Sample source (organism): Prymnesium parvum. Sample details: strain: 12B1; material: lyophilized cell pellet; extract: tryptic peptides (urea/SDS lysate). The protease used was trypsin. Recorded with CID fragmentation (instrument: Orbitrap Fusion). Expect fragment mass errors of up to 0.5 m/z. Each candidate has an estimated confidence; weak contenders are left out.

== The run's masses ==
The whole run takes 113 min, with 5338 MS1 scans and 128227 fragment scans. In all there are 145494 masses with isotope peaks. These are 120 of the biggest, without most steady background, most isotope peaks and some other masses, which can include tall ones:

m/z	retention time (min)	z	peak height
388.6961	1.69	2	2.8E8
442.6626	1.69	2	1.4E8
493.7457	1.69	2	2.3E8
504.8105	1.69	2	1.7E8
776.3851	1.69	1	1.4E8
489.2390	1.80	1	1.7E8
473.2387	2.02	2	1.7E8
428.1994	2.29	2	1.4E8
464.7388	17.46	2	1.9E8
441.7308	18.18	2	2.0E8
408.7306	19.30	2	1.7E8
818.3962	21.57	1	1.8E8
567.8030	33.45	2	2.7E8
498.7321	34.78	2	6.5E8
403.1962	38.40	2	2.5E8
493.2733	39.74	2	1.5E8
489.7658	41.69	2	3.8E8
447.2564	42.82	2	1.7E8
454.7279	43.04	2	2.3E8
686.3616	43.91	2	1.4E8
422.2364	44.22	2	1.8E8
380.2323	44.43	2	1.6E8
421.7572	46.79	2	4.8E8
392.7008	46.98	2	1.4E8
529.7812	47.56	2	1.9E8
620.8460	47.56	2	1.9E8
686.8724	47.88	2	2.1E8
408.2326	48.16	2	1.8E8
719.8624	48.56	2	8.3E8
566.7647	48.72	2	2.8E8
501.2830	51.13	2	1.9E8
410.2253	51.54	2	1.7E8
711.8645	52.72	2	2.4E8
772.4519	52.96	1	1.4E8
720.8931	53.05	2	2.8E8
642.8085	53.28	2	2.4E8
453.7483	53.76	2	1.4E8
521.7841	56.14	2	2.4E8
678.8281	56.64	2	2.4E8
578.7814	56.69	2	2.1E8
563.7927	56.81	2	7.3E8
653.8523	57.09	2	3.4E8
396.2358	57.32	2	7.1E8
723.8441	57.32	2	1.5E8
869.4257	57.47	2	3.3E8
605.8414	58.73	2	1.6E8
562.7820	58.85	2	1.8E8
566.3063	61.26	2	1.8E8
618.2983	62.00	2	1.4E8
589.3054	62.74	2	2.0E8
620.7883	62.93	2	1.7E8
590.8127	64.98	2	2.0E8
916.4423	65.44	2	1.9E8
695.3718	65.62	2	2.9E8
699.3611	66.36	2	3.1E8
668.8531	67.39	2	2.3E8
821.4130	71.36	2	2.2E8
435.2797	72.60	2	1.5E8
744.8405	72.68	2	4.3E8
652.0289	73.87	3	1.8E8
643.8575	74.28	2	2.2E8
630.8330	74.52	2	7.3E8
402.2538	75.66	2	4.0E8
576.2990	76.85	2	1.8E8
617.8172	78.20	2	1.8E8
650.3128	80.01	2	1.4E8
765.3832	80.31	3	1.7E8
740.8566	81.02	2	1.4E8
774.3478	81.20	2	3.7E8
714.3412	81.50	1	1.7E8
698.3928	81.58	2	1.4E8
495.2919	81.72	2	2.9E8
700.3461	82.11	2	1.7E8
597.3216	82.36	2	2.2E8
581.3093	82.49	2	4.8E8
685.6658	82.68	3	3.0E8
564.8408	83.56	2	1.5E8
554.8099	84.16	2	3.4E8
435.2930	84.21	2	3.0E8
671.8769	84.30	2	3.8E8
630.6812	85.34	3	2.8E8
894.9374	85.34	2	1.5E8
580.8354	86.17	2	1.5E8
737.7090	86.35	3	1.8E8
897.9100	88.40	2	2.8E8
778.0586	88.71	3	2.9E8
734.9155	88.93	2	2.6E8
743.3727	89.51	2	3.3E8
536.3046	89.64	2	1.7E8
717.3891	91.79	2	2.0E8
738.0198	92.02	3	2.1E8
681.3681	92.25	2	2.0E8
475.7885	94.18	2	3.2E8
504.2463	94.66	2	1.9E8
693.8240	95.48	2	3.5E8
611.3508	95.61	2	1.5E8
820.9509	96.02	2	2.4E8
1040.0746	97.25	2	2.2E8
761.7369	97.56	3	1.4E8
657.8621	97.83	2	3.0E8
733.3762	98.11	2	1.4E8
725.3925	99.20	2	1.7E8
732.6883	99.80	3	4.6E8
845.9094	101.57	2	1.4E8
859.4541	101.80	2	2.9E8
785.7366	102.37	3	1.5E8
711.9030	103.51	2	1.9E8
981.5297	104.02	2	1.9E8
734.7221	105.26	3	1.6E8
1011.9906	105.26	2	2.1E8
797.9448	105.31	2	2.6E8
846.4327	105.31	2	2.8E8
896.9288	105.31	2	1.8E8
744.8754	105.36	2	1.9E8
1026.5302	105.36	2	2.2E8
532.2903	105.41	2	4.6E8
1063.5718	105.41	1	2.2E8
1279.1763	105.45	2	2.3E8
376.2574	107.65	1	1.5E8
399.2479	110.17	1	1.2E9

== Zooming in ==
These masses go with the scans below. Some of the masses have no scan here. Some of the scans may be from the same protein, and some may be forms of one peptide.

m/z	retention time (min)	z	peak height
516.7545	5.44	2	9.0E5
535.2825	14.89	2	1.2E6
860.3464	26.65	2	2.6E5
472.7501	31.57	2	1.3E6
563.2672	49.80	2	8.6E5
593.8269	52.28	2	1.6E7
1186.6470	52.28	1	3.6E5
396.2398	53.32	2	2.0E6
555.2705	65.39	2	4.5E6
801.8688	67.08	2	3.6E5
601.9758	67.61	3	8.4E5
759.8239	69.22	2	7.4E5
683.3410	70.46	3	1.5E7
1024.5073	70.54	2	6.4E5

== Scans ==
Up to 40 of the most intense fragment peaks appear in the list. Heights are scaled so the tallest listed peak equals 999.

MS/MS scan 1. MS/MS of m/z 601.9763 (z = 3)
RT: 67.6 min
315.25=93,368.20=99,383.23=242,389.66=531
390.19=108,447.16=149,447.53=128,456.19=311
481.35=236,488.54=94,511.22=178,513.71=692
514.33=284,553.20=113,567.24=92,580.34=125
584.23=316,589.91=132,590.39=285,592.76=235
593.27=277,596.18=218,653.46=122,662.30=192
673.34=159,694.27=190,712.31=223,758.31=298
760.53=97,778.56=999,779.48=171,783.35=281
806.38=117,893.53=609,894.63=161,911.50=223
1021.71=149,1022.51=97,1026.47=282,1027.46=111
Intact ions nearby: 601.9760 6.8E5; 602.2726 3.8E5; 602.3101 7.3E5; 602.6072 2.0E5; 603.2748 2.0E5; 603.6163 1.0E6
Putative peptide: IHTSDASAQDPTVLVLH
Confidence: 99%
From: Uncharacterized protein (AB1Y20_020817, A0AB34JYP8)
Peak labels:
315.25=93 (n/a),368.20=99 (y3),383.23=242 (b8-H2O(2+)),389.66=531 (y7(2+))
390.19=108 (n/a),447.16=149 (y8(2+) or b9-H2O(2+)),447.53=128 (n/a),456.19=311 (b9(2+))
481.35=236 (y4),488.54=94 (n/a),511.22=178 (y9(2+)),513.71=692 (b10(2+))
514.33=284 (n/a),553.20=113 (n/a),567.24=92 (n/a),580.34=125 (y5)
584.23=316 (n/a),589.91=132 (n/a),590.39=285 (y11(2+)),592.76=235 (n/a)
593.27=277 (n/a),596.18=218 (prec-H2O(3+)),653.46=122 (b13-H2O(2+)),662.30=192 (b13(2+))
673.34=159 (n/a),694.27=190 (b7-H2O),712.31=223 (b7),758.31=298 (n/a)
760.53=97 (y7-H2O),778.56=999 (y7),779.48=171 (y7+i),783.35=281 (b8)
806.38=117 (n/a),893.53=609 (y8),894.63=161 (y8+i),911.50=223 (b9)
1021.71=149 (y9),1022.51=97 (n/a),1026.47=282 (b10),1027.46=111 (b10+i)

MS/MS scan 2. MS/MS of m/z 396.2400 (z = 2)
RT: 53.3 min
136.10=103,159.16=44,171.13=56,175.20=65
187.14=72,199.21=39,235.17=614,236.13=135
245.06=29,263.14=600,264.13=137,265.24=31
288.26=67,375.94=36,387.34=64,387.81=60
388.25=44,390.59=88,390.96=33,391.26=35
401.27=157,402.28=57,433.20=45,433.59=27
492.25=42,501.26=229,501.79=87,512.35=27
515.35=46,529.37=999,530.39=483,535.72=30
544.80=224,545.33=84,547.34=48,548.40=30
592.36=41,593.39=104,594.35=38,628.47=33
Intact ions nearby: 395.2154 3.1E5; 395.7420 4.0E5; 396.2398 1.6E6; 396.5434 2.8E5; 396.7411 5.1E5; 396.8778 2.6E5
Putative peptide: YVAAVLR
Confidence: 75%
Other contenders: anything else 25%
From: Hexosyltransferase (AB1Y20_006098, A0AB34J1B2), if the peptide is right
Peak labels:
136.10=103 (n/a),159.16=44 (n/a),171.13=56 (n/a),175.20=65 (y1)
187.14=72 (n/a),199.21=39 (n/a),235.17=614 (a2),236.13=135 (n/a)
245.06=29 (n/a),263.14=600 (b2),264.13=137 (n/a),265.24=31 (n/a)
288.26=67 (y2),375.94=36 (n/a),387.34=64 (n/a),387.81=60 (n/a)
388.25=44 (n/a),390.59=88 (n/a),390.96=33 (n/a),391.26=35 (n/a)
401.27=157 (n/a),402.28=57 (n/a),433.20=45 (n/a),433.59=27 (n/a)
492.25=42 (n/a),501.26=229 (n/a),501.79=87 (n/a),512.35=27 (y5-NH3)
515.35=46 (n/a),529.37=999 (y5),530.39=483 (n/a),535.72=30 (n/a)
544.80=224 (n/a),545.33=84 (n/a),547.34=48 (n/a),548.40=30 (n/a)
592.36=41 (n/a),593.39=104 (n/a),594.35=38 (n/a),628.47=33 (y6)

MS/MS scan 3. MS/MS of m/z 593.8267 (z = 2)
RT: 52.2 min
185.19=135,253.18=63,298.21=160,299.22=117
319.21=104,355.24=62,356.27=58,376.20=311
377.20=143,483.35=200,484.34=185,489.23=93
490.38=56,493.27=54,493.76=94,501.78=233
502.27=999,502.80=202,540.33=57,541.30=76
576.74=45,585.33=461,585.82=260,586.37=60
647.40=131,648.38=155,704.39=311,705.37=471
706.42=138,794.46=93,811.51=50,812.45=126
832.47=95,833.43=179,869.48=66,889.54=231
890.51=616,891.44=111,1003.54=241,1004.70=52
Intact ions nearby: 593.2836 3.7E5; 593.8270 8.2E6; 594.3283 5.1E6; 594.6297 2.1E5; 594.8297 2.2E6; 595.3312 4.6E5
Putative peptide: AILGQGGTLGGSR
Confidence: 99%
From: ACT domain-containing protein (AB1Y20_002612, A0AB34J9J7)
Peak labels:
185.19=135 (b2),253.18=63 (n/a),298.21=160 (b3),299.22=117 (n/a)
319.21=104 (y3),355.24=62 (b4),356.27=58 (n/a),376.20=311 (y4)
377.20=143 (n/a),483.35=200 (b5),484.34=185 (n/a),489.23=93 (y5)
490.38=56 (n/a),493.27=54 (n/a),493.76=94 (n/a),501.78=233 (y11(2+))
502.27=999 (n/a),502.80=202 (n/a),540.33=57 (b6),541.30=76 (n/a)
576.74=45 (n/a),585.33=461 (n/a),585.82=260 (n/a),586.37=60 (n/a)
647.40=131 (y7),648.38=155 (n/a),704.39=311 (y8),705.37=471 (n/a)
706.42=138 (n/a),794.46=93 (b9-NH3),811.51=50 (b9),812.45=126 (n/a)
832.47=95 (y9),833.43=179 (n/a),869.48=66 (n/a),889.54=231 (y10)
890.51=616 (n/a),891.44=111 (n/a),1003.54=241 (n/a),1004.70=52 (n/a)

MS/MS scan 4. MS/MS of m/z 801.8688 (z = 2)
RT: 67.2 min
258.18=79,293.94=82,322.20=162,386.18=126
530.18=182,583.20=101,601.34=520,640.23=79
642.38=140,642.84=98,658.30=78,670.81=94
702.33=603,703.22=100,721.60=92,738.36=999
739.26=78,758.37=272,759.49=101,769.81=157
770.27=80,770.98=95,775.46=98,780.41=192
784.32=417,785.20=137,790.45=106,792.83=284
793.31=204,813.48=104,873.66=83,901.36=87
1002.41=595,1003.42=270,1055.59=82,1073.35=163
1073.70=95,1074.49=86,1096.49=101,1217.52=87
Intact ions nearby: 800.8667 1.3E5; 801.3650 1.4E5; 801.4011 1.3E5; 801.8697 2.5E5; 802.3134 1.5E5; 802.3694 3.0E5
Putative peptide: DFGPLAGDQPGGEGTGK
Confidence: 90%
From: PSII 6.1 kDa protein (AB1Y20_011616, A0AB34IJL3)
Peak labels:
258.18=79 (n/a),293.94=82 (n/a),322.20=162 (n/a),386.18=126 (n/a)
530.18=182 (b5),583.20=101 (b6-H2O),601.34=520 (b6),640.23=79 (b7-H2O)
642.38=140 (y14(2+)),642.84=98 (n/a),658.30=78 (b7),670.81=94 (y15(2+))
702.33=603 (y8),703.22=100 (y8+i),721.60=92 (n/a),738.36=999 (n/a)
739.26=78 (n/a),758.37=272 (n/a),759.49=101 (n/a),769.81=157 (n/a)
770.27=80 (n/a),770.98=95 (n/a),775.46=98 (n/a),780.41=192 (n/a)
784.32=417 (n/a),785.20=137 (n/a),790.45=106 (n/a),792.83=284 (prec-H2O(2+))
793.31=204 (n/a),813.48=104 (n/a),873.66=83 (n/a),901.36=87 (b9)
1002.41=595 (y11),1003.42=270 (y11+i),1055.59=82 (b11),1073.35=163 (y12)
1073.70=95 (n/a),1074.49=86 (n/a),1096.49=101 (n/a),1217.52=87 (n/a)

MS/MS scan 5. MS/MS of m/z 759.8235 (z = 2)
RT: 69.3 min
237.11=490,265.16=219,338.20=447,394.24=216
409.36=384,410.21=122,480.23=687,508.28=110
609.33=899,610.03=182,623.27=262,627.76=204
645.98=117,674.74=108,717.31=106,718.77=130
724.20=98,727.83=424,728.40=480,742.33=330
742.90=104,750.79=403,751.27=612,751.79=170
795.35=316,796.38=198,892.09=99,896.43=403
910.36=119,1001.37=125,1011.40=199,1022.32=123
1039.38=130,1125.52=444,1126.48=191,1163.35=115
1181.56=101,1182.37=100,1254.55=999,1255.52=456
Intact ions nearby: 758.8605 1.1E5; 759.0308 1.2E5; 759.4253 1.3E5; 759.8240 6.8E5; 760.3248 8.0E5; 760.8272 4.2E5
Putative peptide: TYENDTWEAAYR
Confidence: 99%
From: NADP-dependent oxidoreductase domain-containing protein (AB1Y20_006665, A0AB34J1F0)
Peak labels:
237.11=490 (a2),265.16=219 (b2),338.20=447 (y2),394.24=216 (b3)
409.36=384 (y3),410.21=122 (y3+i),480.23=687 (y4),508.28=110 (b4)
609.33=899 (y5),610.03=182 (n/a),623.27=262 (b5),627.76=204 (y10(2+))
645.98=117 (n/a),674.74=108 (n/a),717.31=106 (n/a),718.77=130 (n/a)
724.20=98 (b6),727.83=424 (n/a),728.40=480 (n/a),742.33=330 (n/a)
742.90=104 (n/a),750.79=403 (n/a),751.27=612 (prec-H2O(2+)),751.79=170 (n/a)
795.35=316 (y6),796.38=198 (y6+i),892.09=99 (n/a),896.43=403 (y7)
910.36=119 (b7),1001.37=125 (n/a),1011.40=199 (y8),1022.32=123 (b8-NH3)
1039.38=130 (b8),1125.52=444 (y9),1126.48=191 (y9+i),1163.35=115 (n/a)
1181.56=101 (b10),1182.37=100 (n/a),1254.55=999 (y10),1255.52=456 (y10+i)

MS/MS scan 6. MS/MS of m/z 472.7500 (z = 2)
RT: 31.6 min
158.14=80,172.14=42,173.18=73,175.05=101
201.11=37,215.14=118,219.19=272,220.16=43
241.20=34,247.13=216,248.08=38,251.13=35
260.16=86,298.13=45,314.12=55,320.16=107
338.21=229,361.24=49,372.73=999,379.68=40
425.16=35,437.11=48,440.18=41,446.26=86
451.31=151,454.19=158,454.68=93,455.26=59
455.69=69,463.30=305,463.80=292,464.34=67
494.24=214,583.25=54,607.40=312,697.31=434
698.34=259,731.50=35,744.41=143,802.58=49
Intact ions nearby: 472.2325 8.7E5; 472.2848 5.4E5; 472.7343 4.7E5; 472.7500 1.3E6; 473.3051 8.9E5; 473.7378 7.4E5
Putative peptide: SIHLSTMR
Confidence: 95%
From: ACT domain-containing protein (AB1Y20_002612, A0AB34J9J7)
Peak labels:
158.14=80 (y1-NH3),172.14=42 (n/a),173.18=73 (a2),175.05=101 (y1)
201.11=37 (b2),215.14=118 (n/a),219.19=272 (n/a),220.16=43 (n/a)
241.20=34 (n/a),247.13=216 (n/a),248.08=38 (n/a),251.13=35 (n/a)
260.16=86 (n/a),298.13=45 (n/a),314.12=55 (n/a),320.16=107 (b3-H2O)
338.21=229 (b3),361.24=49 (n/a),372.73=999 (y6(2+)),379.68=40 (n/a)
425.16=35 (n/a),437.11=48 (n/a),440.18=41 (n/a),446.26=86 (n/a)
451.31=151 (b4),454.19=158 (n/a),454.68=93 (n/a),455.26=59 (n/a)
455.69=69 (n/a),463.30=305 (prec-H2O(2+)),463.80=292 (n/a),464.34=67 (n/a)
494.24=214 (y4),583.25=54 (n/a),607.40=312 (y5),697.31=434 (n/a)
698.34=259 (n/a),731.50=35 (n/a),744.41=143 (y6),802.58=49 (n/a)

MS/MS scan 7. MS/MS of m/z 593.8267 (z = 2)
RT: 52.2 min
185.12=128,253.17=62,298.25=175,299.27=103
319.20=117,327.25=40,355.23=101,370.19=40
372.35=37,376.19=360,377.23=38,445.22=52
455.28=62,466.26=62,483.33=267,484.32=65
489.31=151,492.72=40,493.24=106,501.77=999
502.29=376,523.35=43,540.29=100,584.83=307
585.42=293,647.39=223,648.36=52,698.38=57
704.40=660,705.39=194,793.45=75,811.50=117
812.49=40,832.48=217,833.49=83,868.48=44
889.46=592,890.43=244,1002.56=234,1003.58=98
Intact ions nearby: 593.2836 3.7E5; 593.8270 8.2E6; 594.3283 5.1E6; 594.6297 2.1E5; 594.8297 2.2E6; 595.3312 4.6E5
The same precursor as scan 3 and at about the same time. Shared peaks include scan 3's y3, y4, y5, y7, y8, y9, y10 and y11(2+).
Putative peptide: AILGQGGTLGGSR
Confidence: 99%
From: ACT domain-containing protein (AB1Y20_002612, A0AB34J9J7)
Peak labels:
185.12=128 (b2),253.17=62 (n/a),298.25=175 (b3),299.27=103 (n/a)
319.20=117 (y3),327.25=40 (a4),355.23=101 (b4),370.19=40 (n/a)
372.35=37 (n/a),376.19=360 (y4),377.23=38 (y4+i),445.22=52 (y10(2+))
455.28=62 (a5),466.26=62 (b5-NH3),483.33=267 (b5),484.32=65 (b5+i)
489.31=151 (y5),492.72=40 (n/a),493.24=106 (n/a),501.77=999 (y11(2+))
502.29=376 (n/a),523.35=43 (b6-NH3),540.29=100 (b6),584.83=307 (prec-H2O(2+))
585.42=293 (n/a),647.39=223 (y7),648.36=52 (y7+i),698.38=57 (b8)
704.40=660 (y8),705.39=194 (y8+i),793.45=75 (b9-H2O),811.50=117 (b9)
812.49=40 (b9+i),832.48=217 (y9),833.49=83 (y9+i),868.48=44 (b10)
889.46=592 (y10),890.43=244 (y10+i),1002.56=234 (y11),1003.58=98 (y11+i)

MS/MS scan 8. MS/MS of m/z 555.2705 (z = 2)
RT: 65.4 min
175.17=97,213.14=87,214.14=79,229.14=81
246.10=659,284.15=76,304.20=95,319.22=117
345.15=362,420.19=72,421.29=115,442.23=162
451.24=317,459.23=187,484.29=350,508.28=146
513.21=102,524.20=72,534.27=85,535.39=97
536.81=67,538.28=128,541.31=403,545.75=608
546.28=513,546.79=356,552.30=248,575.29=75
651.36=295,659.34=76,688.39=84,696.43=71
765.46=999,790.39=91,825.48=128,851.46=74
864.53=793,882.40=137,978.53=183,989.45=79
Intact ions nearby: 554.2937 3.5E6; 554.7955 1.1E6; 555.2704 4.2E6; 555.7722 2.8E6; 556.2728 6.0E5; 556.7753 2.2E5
Putative peptide: MNVNVTFER
Confidence: 99%
From: ACT domain-containing protein (AB1Y20_002612, A0AB34J9J7)
Peak labels:
175.17=97 (y1),213.14=87 (n/a),214.14=79 (n/a),229.14=81 (b2-NH3)
246.10=659 (b2),284.15=76 (n/a),304.20=95 (y2),319.22=117 (n/a)
345.15=362 (b3),420.19=72 (n/a),421.29=115 (n/a),442.23=162 (b4-NH3)
451.24=317 (y3),459.23=187 (b4),484.29=350 (n/a),508.28=146 (n/a)
513.21=102 (n/a),524.20=72 (n/a),534.27=85 (y4-H2O),535.39=97 (n/a)
536.81=67 (n/a),538.28=128 (n/a),541.31=403 (b5-NH3),545.75=608 (n/a)
546.28=513 (prec-H2O(2+)),546.79=356 (n/a),552.30=248 (y4),575.29=75 (n/a)
651.36=295 (y5),659.34=76 (b6),688.39=84 (n/a),696.43=71 (n/a)
765.46=999 (y6),790.39=91 (n/a),825.48=128 (n/a),851.46=74 (n/a)
864.53=793 (y7),882.40=137 (n/a),978.53=183 (y8),989.45=79 (n/a)

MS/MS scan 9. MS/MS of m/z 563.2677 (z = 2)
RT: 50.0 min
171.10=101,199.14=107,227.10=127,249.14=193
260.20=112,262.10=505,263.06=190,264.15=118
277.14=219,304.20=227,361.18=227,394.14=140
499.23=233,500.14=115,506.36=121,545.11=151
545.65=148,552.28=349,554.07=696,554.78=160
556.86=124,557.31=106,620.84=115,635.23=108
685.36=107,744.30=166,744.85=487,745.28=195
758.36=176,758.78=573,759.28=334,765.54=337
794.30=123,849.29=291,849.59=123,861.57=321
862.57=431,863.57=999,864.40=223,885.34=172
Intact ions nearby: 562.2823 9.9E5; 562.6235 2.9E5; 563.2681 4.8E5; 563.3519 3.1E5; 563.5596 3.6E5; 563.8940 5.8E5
Compared with scan 8, the neutral mass is about 15.99 Da heavier. Shared peaks include that scan's y2, y4 and y6. Moved by the same mass: that scan's b2 to 262.10, b3 to 361.18.
Putative peptide: M(+15.99)NVNVTFER
Confidence: 95%
From: ACT domain-containing protein (AB1Y20_002612, A0AB34J9J7)
Peak labels:
171.10=101 (n/a),199.14=107 (n/a),227.10=127 (n/a),249.14=193 (n/a)
260.20=112 (n/a),262.10=505 (b2),263.06=190 (n/a),264.15=118 (n/a)
277.14=219 (n/a),304.20=227 (y2),361.18=227 (b3),394.14=140 (n/a)
499.23=233 (n/a),500.14=115 (n/a),506.36=121 (n/a),545.11=151 (n/a)
545.65=148 (n/a),552.28=349 (y4),554.07=696 (prec-H2O(2+)),554.78=160 (n/a)
556.86=124 (n/a),557.31=106 (b5-NH3),620.84=115 (n/a),635.23=108 (n/a)
685.36=107 (n/a),744.30=166 (n/a),744.85=487 (n/a),745.28=195 (n/a)
758.36=176 (n/a),758.78=573 (n/a),759.28=334 (n/a),765.54=337 (y6)
794.30=123 (n/a),849.29=291 (n/a),849.59=123 (n/a),861.57=321 (n/a)
862.57=431 (n/a),863.57=999 (n/a),864.40=223 (n/a),885.34=172 (n/a)

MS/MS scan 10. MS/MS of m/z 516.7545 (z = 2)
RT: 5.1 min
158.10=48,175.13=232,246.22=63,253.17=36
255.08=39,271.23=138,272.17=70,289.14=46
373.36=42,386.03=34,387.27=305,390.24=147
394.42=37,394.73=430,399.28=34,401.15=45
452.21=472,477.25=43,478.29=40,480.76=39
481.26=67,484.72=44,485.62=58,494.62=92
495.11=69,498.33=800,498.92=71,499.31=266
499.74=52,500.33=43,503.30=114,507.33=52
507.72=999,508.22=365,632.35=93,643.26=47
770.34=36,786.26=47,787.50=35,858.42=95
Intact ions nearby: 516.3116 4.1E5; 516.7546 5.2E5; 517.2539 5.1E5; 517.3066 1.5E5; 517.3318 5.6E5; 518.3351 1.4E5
Putative peptide: EDREITNR
Confidence: 99%
From: PSII 6.1 kDa protein (AB1Y20_011616, A0AB34IJL3)
Peak labels:
158.10=48 (y1-NH3),175.13=232 (y1),246.22=63 (n/a),253.17=36 (n/a)
255.08=39 (n/a),271.23=138 (y2-H2O),272.17=70 (n/a),289.14=46 (y2)
373.36=42 (n/a),386.03=34 (n/a),387.27=305 (n/a),390.24=147 (y3)
394.42=37 (n/a),394.73=430 (y6(2+)),399.28=34 (n/a),401.15=45 (b3)
452.21=472 (y7(2+)),477.25=43 (n/a),478.29=40 (n/a),480.76=39 (n/a)
481.26=67 (n/a),484.72=44 (n/a),485.62=58 (n/a),494.62=92 (n/a)
495.11=69 (n/a),498.33=800 (n/a),498.92=71 (n/a),499.31=266 (n/a)
499.74=52 (n/a),500.33=43 (n/a),503.30=114 (y4),507.33=52 (n/a)
507.72=999 (prec-H2O(2+)),508.22=365 (n/a),632.35=93 (y5),643.26=47 (b5)
770.34=36 (y6-H2O),786.26=47 (n/a),787.50=35 (n/a),858.42=95 (b7)

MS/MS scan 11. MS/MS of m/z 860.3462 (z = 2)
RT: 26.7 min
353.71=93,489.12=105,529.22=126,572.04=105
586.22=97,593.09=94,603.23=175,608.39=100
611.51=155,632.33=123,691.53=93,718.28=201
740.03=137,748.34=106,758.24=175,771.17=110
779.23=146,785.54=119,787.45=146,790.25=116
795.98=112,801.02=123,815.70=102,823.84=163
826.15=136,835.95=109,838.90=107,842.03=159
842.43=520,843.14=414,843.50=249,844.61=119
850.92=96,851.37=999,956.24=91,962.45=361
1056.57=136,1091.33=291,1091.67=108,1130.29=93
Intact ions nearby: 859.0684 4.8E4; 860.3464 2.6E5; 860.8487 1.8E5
Putative peptide: QIEEEEDEDNENAR
Confidence: 99%
From: TAP42-like protein (AB1Y20_001255, A0AB34K7T7)
Peak labels:
353.71=93 (n/a),489.12=105 (y4),529.22=126 (n/a),572.04=105 (n/a)
586.22=97 (y5-NH3),593.09=94 (n/a),603.23=175 (y5),608.39=100 (n/a)
611.51=155 (n/a),632.33=123 (n/a),691.53=93 (n/a),718.28=201 (y6)
740.03=137 (n/a),748.34=106 (n/a),758.24=175 (b6),771.17=110 (n/a)
779.23=146 (n/a),785.54=119 (n/a),787.45=146 (n/a),790.25=116 (n/a)
795.98=112 (n/a),801.02=123 (n/a),815.70=102 (n/a),823.84=163 (n/a)
826.15=136 (n/a),835.95=109 (n/a),838.90=107 (n/a),842.03=159 (n/a)
842.43=520 (n/a),843.14=414 (n/a),843.50=249 (n/a),844.61=119 (n/a)
850.92=96 (n/a),851.37=999 (prec-H2O(2+)),956.24=91 (n/a),962.45=361 (y8)
1056.57=136 (n/a),1091.33=291 (y9),1091.67=108 (n/a),1130.29=93 (n/a)

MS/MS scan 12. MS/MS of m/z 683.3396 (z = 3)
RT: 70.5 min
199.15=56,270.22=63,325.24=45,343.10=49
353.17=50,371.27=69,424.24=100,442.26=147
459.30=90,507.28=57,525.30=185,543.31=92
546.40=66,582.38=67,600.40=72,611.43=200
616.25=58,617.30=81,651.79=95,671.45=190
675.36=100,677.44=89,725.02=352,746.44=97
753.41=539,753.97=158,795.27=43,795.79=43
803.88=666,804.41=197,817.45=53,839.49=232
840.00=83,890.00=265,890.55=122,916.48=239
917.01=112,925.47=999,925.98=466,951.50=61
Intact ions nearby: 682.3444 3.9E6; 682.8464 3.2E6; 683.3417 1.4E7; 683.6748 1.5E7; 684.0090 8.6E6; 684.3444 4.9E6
Putative peptide: VVATATGPDRPDALTC(+57.02)FTR
Confidence: 90%
From: ACT domain-containing protein (AB1Y20_002612, A0AB34J9J7)
Peak labels:
199.15=56 (b2),270.22=63 (b3),325.24=45 (n/a),343.10=49 (n/a)
353.17=50 (b4-H2O),371.27=69 (b4),424.24=100 (b5-H2O),442.26=147 (b5)
459.30=90 (n/a),507.28=57 (n/a),525.30=185 (b6-H2O),543.31=92 (b6)
546.40=66 (n/a),582.38=67 (n/a),600.40=72 (b7),611.43=200 (n/a)
616.25=58 (n/a),617.30=81 (b13-H2O(2+) or y17(3+)),651.79=95 (n/a),671.45=190 (n/a)
675.36=100 (n/a),677.44=89 (prec-H2O(3+)),725.02=352 (y12(2+)),746.44=97 (n/a)
753.41=539 (y13(2+)),753.97=158 (n/a),795.27=43 (n/a),795.79=43 (n/a)
803.88=666 (y14(2+)),804.41=197 (n/a),817.45=53 (n/a),839.49=232 (y15(2+))
840.00=83 (n/a),890.00=265 (y16(2+)),890.55=122 (n/a),916.48=239 (y17-H2O(2+))
917.01=112 (n/a),925.47=999 (y17(2+)),925.98=466 (n/a),951.50=61 (b10-NH3)

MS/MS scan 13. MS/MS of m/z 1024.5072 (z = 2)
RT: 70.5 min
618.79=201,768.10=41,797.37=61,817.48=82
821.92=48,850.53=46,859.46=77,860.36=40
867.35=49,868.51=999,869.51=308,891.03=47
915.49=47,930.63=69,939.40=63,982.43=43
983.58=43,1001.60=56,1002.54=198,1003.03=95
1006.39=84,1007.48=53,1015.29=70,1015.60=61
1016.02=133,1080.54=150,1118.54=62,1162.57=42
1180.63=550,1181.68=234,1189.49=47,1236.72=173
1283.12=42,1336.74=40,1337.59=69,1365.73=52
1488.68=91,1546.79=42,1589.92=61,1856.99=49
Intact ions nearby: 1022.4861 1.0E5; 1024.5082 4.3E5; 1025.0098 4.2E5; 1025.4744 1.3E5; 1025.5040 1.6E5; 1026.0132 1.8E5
Putative peptide: VVATATGPDRPDALTC(+57.02)FTR
Confidence: 90%
From: ACT domain-containing protein (AB1Y20_002612, A0AB34J9J7)
Peak labels:
618.79=201 (y10(2+)),768.10=41 (n/a),797.37=61 (y6),817.48=82 (n/a)
821.92=48 (n/a),850.53=46 (y7-H2O),859.46=77 (n/a),860.36=40 (n/a)
867.35=49 (n/a),868.51=999 (y7),869.51=308 (y7+i),891.03=47 (n/a)
915.49=47 (n/a),930.63=69 (n/a),939.40=63 (n/a),982.43=43 (n/a)
983.58=43 (n/a),1001.60=56 (n/a),1002.54=198 (n/a),1003.03=95 (n/a)
1006.39=84 (n/a),1007.48=53 (n/a),1015.29=70 (n/a),1015.60=61 (prec-H2O(2+))
1016.02=133 (n/a),1080.54=150 (y9),1118.54=62 (n/a),1162.57=42 (b12-H2O)
1180.63=550 (b12),1181.68=234 (b12+i),1189.49=47 (n/a),1236.72=173 (y10)
1283.12=42 (n/a),1336.74=40 (a14),1337.59=69 (n/a),1365.73=52 (n/a)
1488.68=91 (y13-NH3),1546.79=42 (n/a),1589.92=61 (n/a),1856.99=49 (b18-NH3)

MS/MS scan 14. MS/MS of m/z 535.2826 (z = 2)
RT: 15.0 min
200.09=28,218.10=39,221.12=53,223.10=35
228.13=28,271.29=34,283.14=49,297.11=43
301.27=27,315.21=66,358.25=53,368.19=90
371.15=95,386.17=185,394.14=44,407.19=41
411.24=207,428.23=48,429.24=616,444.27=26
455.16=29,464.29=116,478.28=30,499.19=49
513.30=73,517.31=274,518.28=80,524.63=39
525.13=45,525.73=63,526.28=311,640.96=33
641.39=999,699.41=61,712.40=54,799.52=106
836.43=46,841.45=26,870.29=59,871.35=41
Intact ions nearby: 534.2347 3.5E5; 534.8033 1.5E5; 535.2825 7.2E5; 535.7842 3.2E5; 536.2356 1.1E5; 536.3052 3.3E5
Putative peptide: AAQSAPPNVSK
Confidence: 99%
From: EF-hand domain-containing protein (AB1Y20_017357, A0AB34JK93)
Peak labels:
200.09=28 (n/a),218.10=39 (n/a),221.12=53 (n/a),223.10=35 (n/a)
228.13=28 (n/a),271.29=34 (b3),283.14=49 (n/a),297.11=43 (n/a)
301.27=27 (n/a),315.21=66 (y3-H2O),358.25=53 (b4),368.19=90 (n/a)
371.15=95 (n/a),386.17=185 (n/a),394.14=44 (n/a),407.19=41 (n/a)
411.24=207 (b5-H2O),428.23=48 (n/a),429.24=616 (b5),444.27=26 (n/a)
455.16=29 (n/a),464.29=116 (y9(2+)),478.28=30 (n/a),499.19=49 (n/a)
513.30=73 (n/a),517.31=274 (n/a),518.28=80 (n/a),524.63=39 (n/a)
525.13=45 (n/a),525.73=63 (n/a),526.28=311 (n/a),640.96=33 (n/a)
641.39=999 (y6),699.41=61 (n/a),712.40=54 (y7),799.52=106 (y8)
836.43=46 (b9),841.45=26 (n/a),870.29=59 (n/a),871.35=41 (n/a)

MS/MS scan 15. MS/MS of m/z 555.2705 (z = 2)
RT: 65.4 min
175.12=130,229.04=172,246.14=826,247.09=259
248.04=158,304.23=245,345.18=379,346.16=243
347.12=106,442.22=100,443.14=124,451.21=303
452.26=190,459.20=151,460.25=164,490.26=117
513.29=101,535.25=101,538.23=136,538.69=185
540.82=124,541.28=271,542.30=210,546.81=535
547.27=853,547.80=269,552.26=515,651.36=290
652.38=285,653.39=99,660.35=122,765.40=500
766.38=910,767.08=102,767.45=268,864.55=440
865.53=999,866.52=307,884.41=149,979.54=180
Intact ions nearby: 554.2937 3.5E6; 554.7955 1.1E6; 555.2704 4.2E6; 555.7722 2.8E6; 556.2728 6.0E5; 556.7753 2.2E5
The same precursor as scan 8 and at about the same time. Shared peaks include that scan's b4, y1, y2, y3, y4, y5, y6 and y7.
Putative peptide: MNVNVTFER
Confidence: 99%
From: ACT domain-containing protein (AB1Y20_002612, A0AB34J9J7)
Peak labels:
175.12=130 (y1),229.04=172 (b2-NH3),246.14=826 (b2),247.09=259 (n/a)
248.04=158 (n/a),304.23=245 (y2),345.18=379 (b3),346.16=243 (n/a)
347.12=106 (n/a),442.22=100 (b4-NH3),443.14=124 (n/a),451.21=303 (y3)
452.26=190 (n/a),459.20=151 (b4),460.25=164 (n/a),490.26=117 (n/a)
513.29=101 (n/a),535.25=101 (y4-NH3),538.23=136 (n/a),538.69=185 (n/a)
540.82=124 (n/a),541.28=271 (b5-NH3),542.30=210 (n/a),546.81=535 (n/a)
547.27=853 (n/a),547.80=269 (n/a),552.26=515 (y4),651.36=290 (y5)
652.38=285 (n/a),653.39=99 (n/a),660.35=122 (n/a),765.40=500 (y6)
766.38=910 (n/a),767.08=102 (n/a),767.45=268 (n/a),864.55=440 (y7)
865.53=999 (n/a),866.52=307 (n/a),884.41=149 (n/a),979.54=180 (n/a)

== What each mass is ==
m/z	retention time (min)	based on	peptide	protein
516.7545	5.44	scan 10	EDREITNR	PSII 6.1 kDa protein (A0AB34IJL3)
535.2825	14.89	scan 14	AAQSAPPNVSK	EF-hand domain-containing protein (A0AB34JK93)
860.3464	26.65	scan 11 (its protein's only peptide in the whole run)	QIEEEEDEDNENAR	TAP42-like protein (A0AB34K7T7) (rests on one peptide)
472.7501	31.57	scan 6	SIHLSTMR	ACT domain-containing protein (A0AB34J9J7)
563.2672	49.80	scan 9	M(+15.99)NVNVTFER	ACT domain-containing protein (A0AB34J9J7)
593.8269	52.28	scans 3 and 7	AILGQGGTLGGSR	ACT domain-containing protein (A0AB34J9J7)
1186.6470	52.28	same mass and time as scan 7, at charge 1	AILGQGGTLGGSR	ACT domain-containing protein (A0AB34J9J7)
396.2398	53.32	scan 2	YVAAVLR (uncertain)	Hexosyltransferase (A0AB34J1B2), if the peptide is right
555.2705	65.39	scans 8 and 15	MNVNVTFER	ACT domain-containing protein (A0AB34J9J7)
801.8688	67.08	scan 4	DFGPLAGDQPGGEGTGK	PSII 6.1 kDa protein (A0AB34IJL3)
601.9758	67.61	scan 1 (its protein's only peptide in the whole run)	IHTSDASAQDPTVLVLH	Uncharacterized protein (A0AB34JYP8) (rests on one peptide)
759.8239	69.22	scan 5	TYENDTWEAAYR	NADP-dependent oxidoreductase domain-containing protein (A0AB34J1F0)
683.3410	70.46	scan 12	VVATATGPDRPDALTC(+57.02)FTR	ACT domain-containing protein (A0AB34J9J7)
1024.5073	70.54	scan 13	VVATATGPDRPDALTC(+57.02)FTR	ACT domain-containing protein (A0AB34J9J7)

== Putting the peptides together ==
- Scans 3, 6, 7, 8, 9, 12, 13 and 15: 4 peptides of ACT domain-containing protein (AB1Y20_002612, A0AB34J9J7). These scans cover residues 5-36, 122-129 and 182-190 of its 194 residues.
- Scans 4 and 10: 2 peptides of PSII 6.1 kDa protein (AB1Y20_011616, A0AB34IJL3). These scans cover residues 71-87 and 133-140 of its 143 residues.